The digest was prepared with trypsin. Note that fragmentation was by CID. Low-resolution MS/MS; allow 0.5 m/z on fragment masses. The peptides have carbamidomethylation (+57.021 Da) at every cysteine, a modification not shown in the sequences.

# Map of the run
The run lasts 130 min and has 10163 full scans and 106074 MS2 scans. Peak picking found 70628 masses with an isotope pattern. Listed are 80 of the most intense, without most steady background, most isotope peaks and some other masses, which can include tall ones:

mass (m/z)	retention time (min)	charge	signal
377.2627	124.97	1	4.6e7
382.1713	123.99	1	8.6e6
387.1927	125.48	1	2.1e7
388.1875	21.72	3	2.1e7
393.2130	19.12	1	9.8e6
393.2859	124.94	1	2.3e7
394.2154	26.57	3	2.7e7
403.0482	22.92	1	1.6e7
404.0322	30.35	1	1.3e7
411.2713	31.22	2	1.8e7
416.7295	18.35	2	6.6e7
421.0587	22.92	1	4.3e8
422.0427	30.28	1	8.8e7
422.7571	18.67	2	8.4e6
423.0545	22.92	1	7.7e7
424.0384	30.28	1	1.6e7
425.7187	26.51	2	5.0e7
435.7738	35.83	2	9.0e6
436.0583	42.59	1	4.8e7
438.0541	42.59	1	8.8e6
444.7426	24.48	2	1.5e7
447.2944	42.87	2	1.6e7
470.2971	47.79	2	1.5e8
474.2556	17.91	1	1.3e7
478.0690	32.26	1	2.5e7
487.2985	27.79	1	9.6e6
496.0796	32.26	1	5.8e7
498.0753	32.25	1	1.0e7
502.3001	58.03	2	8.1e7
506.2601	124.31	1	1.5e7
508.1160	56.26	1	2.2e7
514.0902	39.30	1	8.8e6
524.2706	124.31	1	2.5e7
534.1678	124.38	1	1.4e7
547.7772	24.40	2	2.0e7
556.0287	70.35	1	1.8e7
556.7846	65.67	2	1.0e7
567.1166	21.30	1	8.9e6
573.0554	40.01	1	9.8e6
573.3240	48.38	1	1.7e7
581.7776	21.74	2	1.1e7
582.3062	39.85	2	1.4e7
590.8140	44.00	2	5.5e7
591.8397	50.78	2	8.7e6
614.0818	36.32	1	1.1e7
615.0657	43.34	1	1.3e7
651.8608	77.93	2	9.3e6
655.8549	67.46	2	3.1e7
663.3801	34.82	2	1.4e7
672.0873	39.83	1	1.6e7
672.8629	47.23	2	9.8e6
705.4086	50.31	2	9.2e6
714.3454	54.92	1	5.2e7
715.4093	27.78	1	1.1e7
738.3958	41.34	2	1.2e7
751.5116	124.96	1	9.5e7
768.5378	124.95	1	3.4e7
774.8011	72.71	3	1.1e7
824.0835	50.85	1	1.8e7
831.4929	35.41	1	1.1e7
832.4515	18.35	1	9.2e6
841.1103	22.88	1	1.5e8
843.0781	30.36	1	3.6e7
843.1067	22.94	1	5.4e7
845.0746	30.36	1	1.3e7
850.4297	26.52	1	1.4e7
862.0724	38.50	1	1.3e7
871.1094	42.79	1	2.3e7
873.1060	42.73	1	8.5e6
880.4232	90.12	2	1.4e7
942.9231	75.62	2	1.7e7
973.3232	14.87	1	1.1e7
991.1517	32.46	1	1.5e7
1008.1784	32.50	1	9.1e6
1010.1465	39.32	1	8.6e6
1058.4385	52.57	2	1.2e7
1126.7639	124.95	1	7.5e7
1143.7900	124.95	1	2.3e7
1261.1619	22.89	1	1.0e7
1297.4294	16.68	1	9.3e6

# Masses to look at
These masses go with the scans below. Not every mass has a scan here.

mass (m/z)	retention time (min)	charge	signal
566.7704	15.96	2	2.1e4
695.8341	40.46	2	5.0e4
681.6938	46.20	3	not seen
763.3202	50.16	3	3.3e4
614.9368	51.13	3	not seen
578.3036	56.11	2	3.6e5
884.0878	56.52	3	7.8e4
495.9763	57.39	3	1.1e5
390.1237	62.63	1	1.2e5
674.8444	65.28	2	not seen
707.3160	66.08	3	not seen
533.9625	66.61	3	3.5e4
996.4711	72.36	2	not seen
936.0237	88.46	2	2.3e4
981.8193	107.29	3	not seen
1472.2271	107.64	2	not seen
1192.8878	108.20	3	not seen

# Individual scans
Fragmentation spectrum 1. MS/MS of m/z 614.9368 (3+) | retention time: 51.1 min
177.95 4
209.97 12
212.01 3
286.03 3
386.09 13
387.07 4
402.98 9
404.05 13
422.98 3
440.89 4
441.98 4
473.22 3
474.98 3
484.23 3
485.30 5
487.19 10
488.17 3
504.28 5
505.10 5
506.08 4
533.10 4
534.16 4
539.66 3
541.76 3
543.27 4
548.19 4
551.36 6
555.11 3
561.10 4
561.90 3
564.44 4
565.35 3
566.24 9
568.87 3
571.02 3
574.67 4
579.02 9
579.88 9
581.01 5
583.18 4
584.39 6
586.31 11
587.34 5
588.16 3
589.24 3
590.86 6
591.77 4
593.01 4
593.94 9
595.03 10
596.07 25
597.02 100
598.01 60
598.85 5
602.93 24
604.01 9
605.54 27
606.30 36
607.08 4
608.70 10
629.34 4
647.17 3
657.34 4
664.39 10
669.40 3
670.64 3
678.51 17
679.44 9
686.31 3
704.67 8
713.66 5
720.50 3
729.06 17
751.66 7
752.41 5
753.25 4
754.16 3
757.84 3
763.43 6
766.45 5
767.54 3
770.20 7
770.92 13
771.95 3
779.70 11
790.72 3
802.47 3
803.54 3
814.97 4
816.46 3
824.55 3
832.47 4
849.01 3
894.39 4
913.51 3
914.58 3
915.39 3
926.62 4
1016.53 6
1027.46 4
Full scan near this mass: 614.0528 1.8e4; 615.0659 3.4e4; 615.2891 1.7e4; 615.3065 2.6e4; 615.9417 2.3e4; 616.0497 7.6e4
Best hit: DGLMATHDEDTATYFR
Posterior probability: 55%
Fragment annotation: 485.30 y3; 586.31 y4; 587.34 y4 M+1; 593.94 b11++; 657.34 y5; 678.51 y11++; 779.70 y13++

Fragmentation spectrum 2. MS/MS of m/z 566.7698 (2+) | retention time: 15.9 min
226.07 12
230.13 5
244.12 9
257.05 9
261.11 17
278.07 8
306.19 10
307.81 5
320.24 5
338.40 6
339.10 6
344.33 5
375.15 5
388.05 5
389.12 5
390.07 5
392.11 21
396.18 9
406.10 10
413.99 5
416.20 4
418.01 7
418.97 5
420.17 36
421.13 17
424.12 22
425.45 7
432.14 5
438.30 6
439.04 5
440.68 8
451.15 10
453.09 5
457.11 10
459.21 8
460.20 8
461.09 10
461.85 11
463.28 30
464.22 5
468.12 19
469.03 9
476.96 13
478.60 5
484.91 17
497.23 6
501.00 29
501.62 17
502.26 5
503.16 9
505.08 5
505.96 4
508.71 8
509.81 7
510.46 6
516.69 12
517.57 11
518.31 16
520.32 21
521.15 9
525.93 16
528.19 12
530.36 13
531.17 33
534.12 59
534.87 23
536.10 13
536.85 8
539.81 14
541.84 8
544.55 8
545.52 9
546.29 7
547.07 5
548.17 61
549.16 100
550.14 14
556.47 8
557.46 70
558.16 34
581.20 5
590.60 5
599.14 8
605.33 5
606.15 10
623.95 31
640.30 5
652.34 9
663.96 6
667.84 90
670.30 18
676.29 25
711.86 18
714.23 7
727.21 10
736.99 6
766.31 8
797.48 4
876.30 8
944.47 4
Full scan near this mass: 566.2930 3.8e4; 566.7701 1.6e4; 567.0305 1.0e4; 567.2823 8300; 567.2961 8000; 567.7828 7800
Best hit: GAGAAEAAAGSSGR
Posterior probability: 99%
Fragment annotation: 257.05 b4; 389.12 y4-NH3; 406.10 y4; 457.11 b6; 463.28 y5; 464.22 y5 M+1; 528.19 b7; 534.12 y6; 557.46 precursor-H2O++; 581.20 b8-H2O; 599.14 b8; 605.33 y7; 652.34 b9-H2O; 670.30 b9; 676.29 y8; 727.21 b10; 876.30 y10

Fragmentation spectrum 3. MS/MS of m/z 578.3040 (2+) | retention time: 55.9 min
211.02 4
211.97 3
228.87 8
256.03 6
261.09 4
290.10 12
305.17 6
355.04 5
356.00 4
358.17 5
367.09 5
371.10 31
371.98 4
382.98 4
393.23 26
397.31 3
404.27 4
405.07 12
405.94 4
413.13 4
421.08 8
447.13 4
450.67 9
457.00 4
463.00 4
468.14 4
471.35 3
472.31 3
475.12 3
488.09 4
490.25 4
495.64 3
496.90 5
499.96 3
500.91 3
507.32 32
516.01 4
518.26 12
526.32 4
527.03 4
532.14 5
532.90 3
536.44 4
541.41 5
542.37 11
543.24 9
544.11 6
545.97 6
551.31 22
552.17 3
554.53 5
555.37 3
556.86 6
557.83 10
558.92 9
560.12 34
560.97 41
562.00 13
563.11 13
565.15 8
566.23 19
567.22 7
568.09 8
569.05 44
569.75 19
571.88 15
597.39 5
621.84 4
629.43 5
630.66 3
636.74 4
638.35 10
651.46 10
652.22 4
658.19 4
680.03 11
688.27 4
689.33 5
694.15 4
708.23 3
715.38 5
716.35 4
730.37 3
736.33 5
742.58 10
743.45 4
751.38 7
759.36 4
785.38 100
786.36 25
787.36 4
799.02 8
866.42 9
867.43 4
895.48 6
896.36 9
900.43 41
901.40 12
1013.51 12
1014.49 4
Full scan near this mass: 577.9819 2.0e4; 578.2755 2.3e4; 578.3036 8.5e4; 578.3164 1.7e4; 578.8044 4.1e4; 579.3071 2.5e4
Best hit: AALDPLGLDDR
Posterior probability: 99%
Fragment annotation: 290.10 y2; 371.10 b4; 371.98 b4 M+1; 393.23 y7++; 405.07 y3; 405.94 y3 M+1; 450.67 y8++; 468.14 b5; 507.32 y9++; 518.26 y4; 569.05 precursor-H2O++; 638.35 b7; 688.27 y6; 751.38 b8; 785.38 y7; 786.36 y7 M+1; 866.42 b9; 867.43 b9 M+1; 900.43 y8; 901.40 y8 M+1; 1013.51 y9; 1014.49 y9 M+1

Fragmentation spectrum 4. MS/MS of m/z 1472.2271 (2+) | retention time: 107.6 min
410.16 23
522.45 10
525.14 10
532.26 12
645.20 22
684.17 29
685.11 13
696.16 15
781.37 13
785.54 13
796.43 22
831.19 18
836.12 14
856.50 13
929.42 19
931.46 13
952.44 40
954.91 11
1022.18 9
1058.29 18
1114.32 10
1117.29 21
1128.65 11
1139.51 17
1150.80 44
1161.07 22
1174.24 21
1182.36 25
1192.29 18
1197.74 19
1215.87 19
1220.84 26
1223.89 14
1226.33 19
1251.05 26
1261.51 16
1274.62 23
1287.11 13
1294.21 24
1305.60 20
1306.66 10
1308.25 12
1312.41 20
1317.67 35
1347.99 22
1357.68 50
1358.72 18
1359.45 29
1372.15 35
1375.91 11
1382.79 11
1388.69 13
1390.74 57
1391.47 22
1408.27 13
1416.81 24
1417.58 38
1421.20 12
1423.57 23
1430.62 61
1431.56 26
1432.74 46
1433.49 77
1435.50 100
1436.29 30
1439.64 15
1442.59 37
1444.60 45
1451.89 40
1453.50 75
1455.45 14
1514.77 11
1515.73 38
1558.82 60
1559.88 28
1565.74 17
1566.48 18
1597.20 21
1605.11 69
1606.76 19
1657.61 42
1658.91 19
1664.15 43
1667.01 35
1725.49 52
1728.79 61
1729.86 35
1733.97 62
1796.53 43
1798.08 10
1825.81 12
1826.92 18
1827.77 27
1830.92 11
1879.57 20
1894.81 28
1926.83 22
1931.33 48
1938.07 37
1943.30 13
Best hit: LDNFDGPAVGEVAVEAQLYEEAFAIFK isolated at M+1
Posterior probability: 90%
Fragment annotation: 645.20 b6-NH3; 696.16 y6; 929.42 b9; 1117.29 y9; 1357.68 y25++; 1558.82 y13; 1559.88 y13 M+1; 1657.61 y14; 1728.79 y15; 1729.86 y15 M+1; 1825.81 b18; 1827.77 y16

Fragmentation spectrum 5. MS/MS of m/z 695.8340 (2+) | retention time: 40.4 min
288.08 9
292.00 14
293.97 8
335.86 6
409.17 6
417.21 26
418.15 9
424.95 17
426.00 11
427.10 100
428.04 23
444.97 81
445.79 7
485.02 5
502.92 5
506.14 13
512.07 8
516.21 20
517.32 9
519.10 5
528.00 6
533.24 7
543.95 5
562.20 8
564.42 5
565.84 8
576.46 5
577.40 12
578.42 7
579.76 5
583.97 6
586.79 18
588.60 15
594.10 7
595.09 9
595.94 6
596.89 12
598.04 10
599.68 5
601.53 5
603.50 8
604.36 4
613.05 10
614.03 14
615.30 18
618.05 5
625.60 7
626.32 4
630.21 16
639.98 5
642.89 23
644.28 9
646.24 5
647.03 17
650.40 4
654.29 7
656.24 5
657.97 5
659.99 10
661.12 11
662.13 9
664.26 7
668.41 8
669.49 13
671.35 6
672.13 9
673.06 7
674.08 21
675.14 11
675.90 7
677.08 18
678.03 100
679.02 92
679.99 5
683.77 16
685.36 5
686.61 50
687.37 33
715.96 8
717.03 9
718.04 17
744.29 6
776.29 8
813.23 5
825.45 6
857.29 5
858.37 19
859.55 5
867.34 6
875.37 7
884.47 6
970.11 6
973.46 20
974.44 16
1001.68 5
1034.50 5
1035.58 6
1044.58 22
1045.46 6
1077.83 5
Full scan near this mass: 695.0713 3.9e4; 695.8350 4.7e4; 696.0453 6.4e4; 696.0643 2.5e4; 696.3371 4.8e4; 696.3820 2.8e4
Best hit: MSQADNEVVELR
Posterior probability: 99%
Fragment annotation: 288.08 y2; 417.21 y3; 418.15 b4; 516.21 y4 or b5-NH3; 533.24 b5; 586.79 y10++; 615.30 y5; 630.21 b6-NH3 or y11++; 686.61 precursor-H2O++; 744.29 y6; 776.29 b7; 857.29 b8-H2O; 858.37 y7; 859.55 y7 M+1; 875.37 b8; 973.46 y8; 1044.58 y9; 1045.46 y9 M+1

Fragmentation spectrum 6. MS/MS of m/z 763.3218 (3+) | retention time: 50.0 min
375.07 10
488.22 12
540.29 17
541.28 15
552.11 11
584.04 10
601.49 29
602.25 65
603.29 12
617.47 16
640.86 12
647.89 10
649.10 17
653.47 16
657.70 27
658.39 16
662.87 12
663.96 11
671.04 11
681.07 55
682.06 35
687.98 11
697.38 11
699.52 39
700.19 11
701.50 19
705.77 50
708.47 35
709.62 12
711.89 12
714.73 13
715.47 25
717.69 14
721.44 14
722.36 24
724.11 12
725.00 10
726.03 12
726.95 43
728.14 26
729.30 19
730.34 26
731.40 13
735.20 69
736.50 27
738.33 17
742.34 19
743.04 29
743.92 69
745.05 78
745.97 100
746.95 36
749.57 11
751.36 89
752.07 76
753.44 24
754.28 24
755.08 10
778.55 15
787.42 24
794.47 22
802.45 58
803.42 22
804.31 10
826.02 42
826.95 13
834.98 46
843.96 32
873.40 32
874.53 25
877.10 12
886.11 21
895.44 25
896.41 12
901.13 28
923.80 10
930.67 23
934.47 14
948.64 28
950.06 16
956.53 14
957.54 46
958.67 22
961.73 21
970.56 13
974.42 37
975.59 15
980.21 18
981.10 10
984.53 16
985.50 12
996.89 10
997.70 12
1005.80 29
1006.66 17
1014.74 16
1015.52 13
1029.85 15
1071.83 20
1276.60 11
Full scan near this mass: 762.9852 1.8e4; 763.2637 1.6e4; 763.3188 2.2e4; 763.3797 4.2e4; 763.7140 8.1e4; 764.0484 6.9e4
Best hit: EEEENEEDKEMTLEEFEK isolated at M+1
Posterior probability: 60%
Fragment annotation: 552.11 y4; 681.07 y5; 794.47 y6; 886.11 y14++; 895.44 y7; 896.41 y7 M+1

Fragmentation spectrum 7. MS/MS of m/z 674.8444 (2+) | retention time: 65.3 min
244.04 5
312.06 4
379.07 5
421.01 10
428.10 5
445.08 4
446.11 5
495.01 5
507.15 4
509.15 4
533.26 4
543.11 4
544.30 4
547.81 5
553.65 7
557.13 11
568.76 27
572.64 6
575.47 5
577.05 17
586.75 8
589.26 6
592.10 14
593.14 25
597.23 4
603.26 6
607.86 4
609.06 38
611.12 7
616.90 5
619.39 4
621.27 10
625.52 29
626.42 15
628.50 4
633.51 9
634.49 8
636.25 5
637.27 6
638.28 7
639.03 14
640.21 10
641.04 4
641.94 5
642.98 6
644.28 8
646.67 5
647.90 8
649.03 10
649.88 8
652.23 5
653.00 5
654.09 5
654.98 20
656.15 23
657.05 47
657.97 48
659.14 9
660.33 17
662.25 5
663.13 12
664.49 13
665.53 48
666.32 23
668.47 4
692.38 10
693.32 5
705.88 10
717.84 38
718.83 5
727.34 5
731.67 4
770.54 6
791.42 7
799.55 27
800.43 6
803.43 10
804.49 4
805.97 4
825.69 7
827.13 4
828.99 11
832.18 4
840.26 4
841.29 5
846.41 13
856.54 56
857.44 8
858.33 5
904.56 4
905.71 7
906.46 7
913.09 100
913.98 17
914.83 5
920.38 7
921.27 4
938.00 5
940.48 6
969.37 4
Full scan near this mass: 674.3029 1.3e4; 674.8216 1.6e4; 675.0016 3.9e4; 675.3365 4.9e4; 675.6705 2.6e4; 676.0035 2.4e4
Best hit: AGLWEVANQFGR isolated at M+1
Posterior probability: 70%
Fragment annotation: 379.07 y3; 428.10 b4; 507.15 y4; 557.13 b5; 621.27 y5; 638.28 b6-H2O; 639.03 y11++; 656.15 b6; 665.53 precursor-H2O++; 692.38 y6; 693.32 y6 M+1; 727.34 b7; 791.42 y7; 841.29 b8; 920.38 y8; 921.27 y8 M+1; 969.37 b9

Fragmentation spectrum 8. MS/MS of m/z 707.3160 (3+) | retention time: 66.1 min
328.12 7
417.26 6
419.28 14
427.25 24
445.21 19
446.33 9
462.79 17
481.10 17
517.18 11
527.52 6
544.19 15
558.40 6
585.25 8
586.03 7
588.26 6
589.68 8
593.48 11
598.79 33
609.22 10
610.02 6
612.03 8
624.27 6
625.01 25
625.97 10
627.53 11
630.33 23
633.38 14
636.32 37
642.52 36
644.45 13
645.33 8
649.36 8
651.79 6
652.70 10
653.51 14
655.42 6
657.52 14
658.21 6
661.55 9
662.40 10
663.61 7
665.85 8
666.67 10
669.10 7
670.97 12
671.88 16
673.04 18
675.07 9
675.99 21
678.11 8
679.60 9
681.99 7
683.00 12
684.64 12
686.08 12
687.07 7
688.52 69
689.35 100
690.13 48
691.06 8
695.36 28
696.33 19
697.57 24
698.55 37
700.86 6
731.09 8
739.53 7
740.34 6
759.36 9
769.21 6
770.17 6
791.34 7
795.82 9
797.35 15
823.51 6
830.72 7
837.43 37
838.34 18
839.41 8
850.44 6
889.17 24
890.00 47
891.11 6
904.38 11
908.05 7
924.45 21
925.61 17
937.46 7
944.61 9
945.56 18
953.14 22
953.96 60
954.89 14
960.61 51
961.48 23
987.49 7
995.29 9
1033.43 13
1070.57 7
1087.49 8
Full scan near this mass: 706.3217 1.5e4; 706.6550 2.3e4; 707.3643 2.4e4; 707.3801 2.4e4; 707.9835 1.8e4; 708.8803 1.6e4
Best hit: KDDDDSDIEYSPFFGIEK
Posterior probability: 99%
Fragment annotation: 517.18 b9++; 544.19 y9++; 593.48 y5; 598.79 b10++; 642.52 b11++; 658.21 b6-H2O; 791.34 b7; 837.43 y7; 838.34 y7 M+1; 904.38 b8; 924.45 y8; 1033.43 b9; 1087.49 y9

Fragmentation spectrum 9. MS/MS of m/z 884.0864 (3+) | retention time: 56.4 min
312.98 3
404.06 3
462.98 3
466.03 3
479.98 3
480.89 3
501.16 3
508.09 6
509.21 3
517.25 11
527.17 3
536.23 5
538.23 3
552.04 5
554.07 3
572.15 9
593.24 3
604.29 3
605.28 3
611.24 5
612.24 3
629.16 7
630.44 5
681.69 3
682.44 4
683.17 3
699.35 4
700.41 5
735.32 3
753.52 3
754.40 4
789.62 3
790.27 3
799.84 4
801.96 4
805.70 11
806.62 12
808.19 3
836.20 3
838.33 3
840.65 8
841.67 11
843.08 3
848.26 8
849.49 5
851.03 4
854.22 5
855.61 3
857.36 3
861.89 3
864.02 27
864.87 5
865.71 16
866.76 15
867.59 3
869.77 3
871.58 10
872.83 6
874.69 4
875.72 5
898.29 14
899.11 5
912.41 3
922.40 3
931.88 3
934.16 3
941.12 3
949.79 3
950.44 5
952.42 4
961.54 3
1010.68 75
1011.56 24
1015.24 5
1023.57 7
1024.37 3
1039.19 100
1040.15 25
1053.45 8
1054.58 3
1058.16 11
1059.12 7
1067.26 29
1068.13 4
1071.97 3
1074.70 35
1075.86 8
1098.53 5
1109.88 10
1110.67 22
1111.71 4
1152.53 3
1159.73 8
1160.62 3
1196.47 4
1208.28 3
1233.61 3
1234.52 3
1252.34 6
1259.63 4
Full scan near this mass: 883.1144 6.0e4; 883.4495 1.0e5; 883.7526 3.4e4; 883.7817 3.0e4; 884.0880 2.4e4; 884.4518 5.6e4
Best hit: SHSEIVSGTGENIGEVTSGGFSPCLK isolated at M+1
Posterior probability: 90%
Fragment annotation: 517.25 y4; 604.29 y5; 898.29 b9; 899.11 b9 M+1; 952.42 y9; 1053.45 y10; 1054.58 y10 M+1; 1058.16 b22-H2O++; 1067.26 b22++; 1152.53 y11

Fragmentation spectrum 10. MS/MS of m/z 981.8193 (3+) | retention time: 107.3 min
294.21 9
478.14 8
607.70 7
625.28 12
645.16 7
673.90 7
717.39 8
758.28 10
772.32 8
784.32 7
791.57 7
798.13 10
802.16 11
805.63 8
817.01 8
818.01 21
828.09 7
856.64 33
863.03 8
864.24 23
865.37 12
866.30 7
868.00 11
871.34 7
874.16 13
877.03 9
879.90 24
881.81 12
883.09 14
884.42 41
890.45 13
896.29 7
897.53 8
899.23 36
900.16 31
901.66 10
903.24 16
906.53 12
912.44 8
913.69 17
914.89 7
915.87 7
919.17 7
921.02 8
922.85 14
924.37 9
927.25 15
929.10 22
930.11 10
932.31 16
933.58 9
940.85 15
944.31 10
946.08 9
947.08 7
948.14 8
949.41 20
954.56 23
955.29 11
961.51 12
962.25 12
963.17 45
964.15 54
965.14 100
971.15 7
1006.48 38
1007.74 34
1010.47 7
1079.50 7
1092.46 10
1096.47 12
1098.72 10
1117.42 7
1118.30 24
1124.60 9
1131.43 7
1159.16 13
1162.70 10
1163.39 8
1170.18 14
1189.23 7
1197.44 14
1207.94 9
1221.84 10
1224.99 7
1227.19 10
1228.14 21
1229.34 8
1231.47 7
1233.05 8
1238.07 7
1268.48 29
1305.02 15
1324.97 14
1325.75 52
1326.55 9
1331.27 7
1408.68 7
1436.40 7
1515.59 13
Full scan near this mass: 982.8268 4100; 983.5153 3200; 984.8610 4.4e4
Best hit: LDNFDGPAVGEVAVEAQLYEEAFAIFK isolated at M+1
Posterior probability: 90%
Fragment annotation: 294.21 y2; 478.14 y4 or y8++; 625.28 y5; 645.16 b6-NH3; 856.64 b17++ or y15-NH3++; 912.44 b9-NH3; 913.69 b18++; 954.56 y8; 1007.74 y18++; 1092.46 y20++; 1117.42 y9; 1227.19 y23++; 1233.05 b23++

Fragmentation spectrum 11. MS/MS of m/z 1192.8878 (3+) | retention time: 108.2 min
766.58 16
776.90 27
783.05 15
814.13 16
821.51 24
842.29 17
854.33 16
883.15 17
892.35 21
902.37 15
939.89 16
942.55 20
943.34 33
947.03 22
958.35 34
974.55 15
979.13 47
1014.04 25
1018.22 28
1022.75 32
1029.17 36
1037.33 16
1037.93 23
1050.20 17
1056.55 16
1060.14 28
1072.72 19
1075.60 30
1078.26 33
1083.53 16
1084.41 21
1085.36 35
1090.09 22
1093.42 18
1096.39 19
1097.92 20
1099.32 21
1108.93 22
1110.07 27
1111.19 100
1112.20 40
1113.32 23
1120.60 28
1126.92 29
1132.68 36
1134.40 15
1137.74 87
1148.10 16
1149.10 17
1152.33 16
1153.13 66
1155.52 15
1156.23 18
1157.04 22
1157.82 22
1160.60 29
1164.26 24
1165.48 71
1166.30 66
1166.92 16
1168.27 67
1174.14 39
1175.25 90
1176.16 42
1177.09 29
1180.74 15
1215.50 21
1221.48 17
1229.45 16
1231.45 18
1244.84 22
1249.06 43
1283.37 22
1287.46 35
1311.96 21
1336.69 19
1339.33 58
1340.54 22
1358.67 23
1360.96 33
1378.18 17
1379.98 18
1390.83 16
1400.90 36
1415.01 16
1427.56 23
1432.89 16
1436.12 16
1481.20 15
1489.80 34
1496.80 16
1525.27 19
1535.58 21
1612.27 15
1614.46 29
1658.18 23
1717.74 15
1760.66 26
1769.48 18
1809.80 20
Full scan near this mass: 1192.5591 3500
Best hit: unknown

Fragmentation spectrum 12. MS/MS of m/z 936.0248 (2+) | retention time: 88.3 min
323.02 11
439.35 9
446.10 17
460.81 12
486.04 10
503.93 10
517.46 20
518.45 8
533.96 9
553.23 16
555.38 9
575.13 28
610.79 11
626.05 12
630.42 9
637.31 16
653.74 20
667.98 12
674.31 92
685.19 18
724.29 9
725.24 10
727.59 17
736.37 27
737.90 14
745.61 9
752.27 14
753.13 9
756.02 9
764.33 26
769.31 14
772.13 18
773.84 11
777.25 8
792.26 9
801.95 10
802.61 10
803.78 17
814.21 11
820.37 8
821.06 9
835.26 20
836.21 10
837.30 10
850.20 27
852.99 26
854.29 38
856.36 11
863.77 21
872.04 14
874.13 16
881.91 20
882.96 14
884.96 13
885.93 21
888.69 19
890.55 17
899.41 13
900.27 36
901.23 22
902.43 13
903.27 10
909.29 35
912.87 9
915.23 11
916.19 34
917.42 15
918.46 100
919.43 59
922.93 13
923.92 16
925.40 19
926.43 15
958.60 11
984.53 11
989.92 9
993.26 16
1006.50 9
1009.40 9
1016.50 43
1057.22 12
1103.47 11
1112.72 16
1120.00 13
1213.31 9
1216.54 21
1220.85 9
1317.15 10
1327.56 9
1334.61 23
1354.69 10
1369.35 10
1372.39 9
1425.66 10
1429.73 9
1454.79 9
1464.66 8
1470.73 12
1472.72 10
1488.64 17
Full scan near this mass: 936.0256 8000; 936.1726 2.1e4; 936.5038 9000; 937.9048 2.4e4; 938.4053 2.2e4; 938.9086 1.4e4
Best hit: GVLISNASIICLIAGVDR
Posterior probability: 55%
Fragment annotation: 446.10 y4; 630.42 y6; 637.31 b7-H2O; 724.29 b8-H2O; 725.24 b8-NH3; 1016.50 y9; 1216.54 y11; 1354.69 b13; 1425.66 b14; 1488.64 y14

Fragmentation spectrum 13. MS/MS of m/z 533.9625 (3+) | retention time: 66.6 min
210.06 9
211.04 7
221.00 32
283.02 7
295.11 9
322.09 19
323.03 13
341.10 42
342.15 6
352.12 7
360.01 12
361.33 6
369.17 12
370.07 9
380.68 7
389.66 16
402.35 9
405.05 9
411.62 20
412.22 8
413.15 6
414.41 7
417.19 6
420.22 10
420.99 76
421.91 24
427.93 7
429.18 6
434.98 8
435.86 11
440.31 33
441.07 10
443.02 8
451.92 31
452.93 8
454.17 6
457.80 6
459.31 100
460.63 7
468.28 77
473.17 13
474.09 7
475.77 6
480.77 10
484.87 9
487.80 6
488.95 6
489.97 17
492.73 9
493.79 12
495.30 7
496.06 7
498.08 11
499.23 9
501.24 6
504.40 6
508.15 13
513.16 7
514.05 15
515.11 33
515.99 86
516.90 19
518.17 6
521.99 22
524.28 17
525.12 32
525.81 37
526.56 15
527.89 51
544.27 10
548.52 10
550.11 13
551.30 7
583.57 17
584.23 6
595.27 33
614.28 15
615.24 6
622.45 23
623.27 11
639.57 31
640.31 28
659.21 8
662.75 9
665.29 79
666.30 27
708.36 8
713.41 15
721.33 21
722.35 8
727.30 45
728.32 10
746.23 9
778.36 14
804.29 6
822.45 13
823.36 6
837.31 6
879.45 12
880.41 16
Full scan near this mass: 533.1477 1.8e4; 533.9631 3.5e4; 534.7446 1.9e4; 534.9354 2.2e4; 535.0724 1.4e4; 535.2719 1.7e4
Best hit: KAEPPVVTLDDLFR
Posterior probability: 99%
Fragment annotation: 322.09 y2; 361.33 b7++; 411.62 b8++; 417.19 y3-H2O; 440.31 y7++; 468.28 b9++; 489.97 y8++; 525.81 b10++; 527.89 precursor-H2O+++; 550.11 y4; 583.57 b11++; 622.45 b6; 623.27 b6 M+1; 639.57 b12++; 665.29 y5; 666.30 y5 M+1; 713.41 b13++; 721.33 b7; 722.35 b7 M+1; 778.36 y6; 822.45 b8; 823.36 b8 M+1; 879.45 y7

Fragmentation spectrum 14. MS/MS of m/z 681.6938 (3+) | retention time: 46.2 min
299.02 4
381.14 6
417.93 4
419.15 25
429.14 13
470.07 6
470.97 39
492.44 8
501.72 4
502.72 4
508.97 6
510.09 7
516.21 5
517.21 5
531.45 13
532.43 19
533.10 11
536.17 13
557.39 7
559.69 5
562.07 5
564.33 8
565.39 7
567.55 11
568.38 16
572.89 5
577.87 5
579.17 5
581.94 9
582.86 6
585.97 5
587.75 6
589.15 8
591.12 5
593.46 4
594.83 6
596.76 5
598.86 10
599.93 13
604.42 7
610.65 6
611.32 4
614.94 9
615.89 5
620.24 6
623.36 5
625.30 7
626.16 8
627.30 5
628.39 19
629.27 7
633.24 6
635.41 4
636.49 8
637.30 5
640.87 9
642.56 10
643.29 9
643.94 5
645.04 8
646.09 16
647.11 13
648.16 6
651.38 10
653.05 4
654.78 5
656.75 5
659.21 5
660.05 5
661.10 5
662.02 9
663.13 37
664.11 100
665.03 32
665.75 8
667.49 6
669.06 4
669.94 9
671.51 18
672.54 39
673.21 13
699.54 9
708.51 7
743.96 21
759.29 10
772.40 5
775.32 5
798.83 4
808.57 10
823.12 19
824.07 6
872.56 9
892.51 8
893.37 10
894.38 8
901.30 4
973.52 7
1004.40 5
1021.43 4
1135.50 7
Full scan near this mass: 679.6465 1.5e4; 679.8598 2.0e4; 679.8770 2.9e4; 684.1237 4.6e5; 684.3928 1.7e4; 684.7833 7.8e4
Best hit: GNKVPLYGSGPTLMAQPAGGK
Posterior probability: 99%
Fragment annotation: 429.14 y5; 536.17 y11++ or b11++; 557.39 y6; 564.33 y12++; 628.39 y7; 629.27 y7 M+1; 643.29 b13++; 663.13 y20+++; 699.54 b14-H2O++; 743.96 b15++; 759.29 y8; 772.40 b7; 823.12 y17++; 872.56 y9 or y18++

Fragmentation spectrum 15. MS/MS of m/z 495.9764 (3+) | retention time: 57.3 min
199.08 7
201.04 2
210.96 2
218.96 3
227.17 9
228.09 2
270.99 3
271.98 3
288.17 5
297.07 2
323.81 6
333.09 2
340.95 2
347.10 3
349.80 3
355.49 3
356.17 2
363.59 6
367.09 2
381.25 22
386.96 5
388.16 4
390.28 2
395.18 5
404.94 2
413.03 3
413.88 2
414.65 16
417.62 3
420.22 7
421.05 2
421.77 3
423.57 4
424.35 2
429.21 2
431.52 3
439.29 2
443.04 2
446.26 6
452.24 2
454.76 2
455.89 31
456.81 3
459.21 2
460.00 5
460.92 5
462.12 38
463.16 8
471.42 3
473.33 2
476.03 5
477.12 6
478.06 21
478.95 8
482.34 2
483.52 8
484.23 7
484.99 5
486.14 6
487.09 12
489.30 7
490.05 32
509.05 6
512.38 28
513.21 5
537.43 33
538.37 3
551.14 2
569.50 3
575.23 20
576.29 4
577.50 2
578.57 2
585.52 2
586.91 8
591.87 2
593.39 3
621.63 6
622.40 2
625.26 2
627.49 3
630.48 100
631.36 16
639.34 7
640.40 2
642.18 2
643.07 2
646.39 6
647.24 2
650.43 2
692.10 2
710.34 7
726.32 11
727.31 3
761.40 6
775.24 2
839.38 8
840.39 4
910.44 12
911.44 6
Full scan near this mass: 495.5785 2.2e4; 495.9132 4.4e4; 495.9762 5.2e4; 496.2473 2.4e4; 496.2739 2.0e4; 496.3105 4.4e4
Best hit: LLSVGVKPVFLTGR
Posterior probability: 99%
Fragment annotation: 227.17 b2; 446.26 y4; 490.05 precursor-H2O+++; 537.43 y10++; 575.23 y5-H2O; 593.39 y5; 630.48 y12++

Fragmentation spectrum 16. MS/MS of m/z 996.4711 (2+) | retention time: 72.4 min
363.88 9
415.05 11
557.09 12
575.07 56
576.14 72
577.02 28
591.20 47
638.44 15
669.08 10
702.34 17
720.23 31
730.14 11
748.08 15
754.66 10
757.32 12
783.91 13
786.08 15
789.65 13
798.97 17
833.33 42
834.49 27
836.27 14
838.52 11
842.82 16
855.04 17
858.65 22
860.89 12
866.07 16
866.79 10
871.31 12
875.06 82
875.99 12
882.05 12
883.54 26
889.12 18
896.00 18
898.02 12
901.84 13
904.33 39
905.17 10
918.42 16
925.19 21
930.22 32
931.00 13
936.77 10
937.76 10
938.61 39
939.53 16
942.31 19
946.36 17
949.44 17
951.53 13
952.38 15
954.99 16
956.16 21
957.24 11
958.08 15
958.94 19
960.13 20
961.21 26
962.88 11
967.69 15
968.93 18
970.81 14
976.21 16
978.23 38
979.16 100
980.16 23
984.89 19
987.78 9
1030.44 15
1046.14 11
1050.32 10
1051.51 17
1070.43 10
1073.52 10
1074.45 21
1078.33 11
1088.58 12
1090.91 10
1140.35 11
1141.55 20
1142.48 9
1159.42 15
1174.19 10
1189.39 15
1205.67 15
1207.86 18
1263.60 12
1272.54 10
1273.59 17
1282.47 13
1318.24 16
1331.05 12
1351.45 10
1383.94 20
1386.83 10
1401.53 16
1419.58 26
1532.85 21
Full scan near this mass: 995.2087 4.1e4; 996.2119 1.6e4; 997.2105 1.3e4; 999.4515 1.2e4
Best hit: ECGILTEDGLAIEGPDFR
Posterior probability: 99%
Fragment annotation: 591.20 y5; 720.23 y6; 833.33 y7; 834.49 y7 M+1; 904.33 y8; 905.17 y8 M+1; 918.42 b8; 1070.43 b10-H2O; 1074.45 y10; 1159.42 b11; 1189.39 y11; 1272.54 b12; 1401.53 b13; 1419.58 y13

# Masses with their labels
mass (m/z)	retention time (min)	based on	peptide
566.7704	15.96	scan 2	GAGAAEAAAGSSGR
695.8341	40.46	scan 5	MSQADNEVVELR
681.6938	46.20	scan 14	GNKVPLYGSGPTLMAQPAGGK
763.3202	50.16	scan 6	EEEENEEDKEMTLEEFEK isolated at M+1 (uncertain)
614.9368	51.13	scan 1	DGLMATHDEDTATYFR (uncertain)
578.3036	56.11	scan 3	AALDPLGLDDR
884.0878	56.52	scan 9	SHSEIVSGTGENIGEVTSGGFSPCLK isolated at M+1
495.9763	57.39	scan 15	LLSVGVKPVFLTGR
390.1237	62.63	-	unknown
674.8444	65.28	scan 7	AGLWEVANQFGR isolated at M+1 (uncertain)
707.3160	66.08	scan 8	KDDDDSDIEYSPFFGIEK
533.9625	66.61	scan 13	KAEPPVVTLDDLFR
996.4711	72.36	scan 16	ECGILTEDGLAIEGPDFR
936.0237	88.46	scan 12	GVLISNASIICLIAGVDR (uncertain)
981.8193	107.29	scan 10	LDNFDGPAVGEVAVEAQLYEEAFAIFK isolated at M+1
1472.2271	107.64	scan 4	LDNFDGPAVGEVAVEAQLYEEAFAIFK isolated at M+1
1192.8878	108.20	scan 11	unknown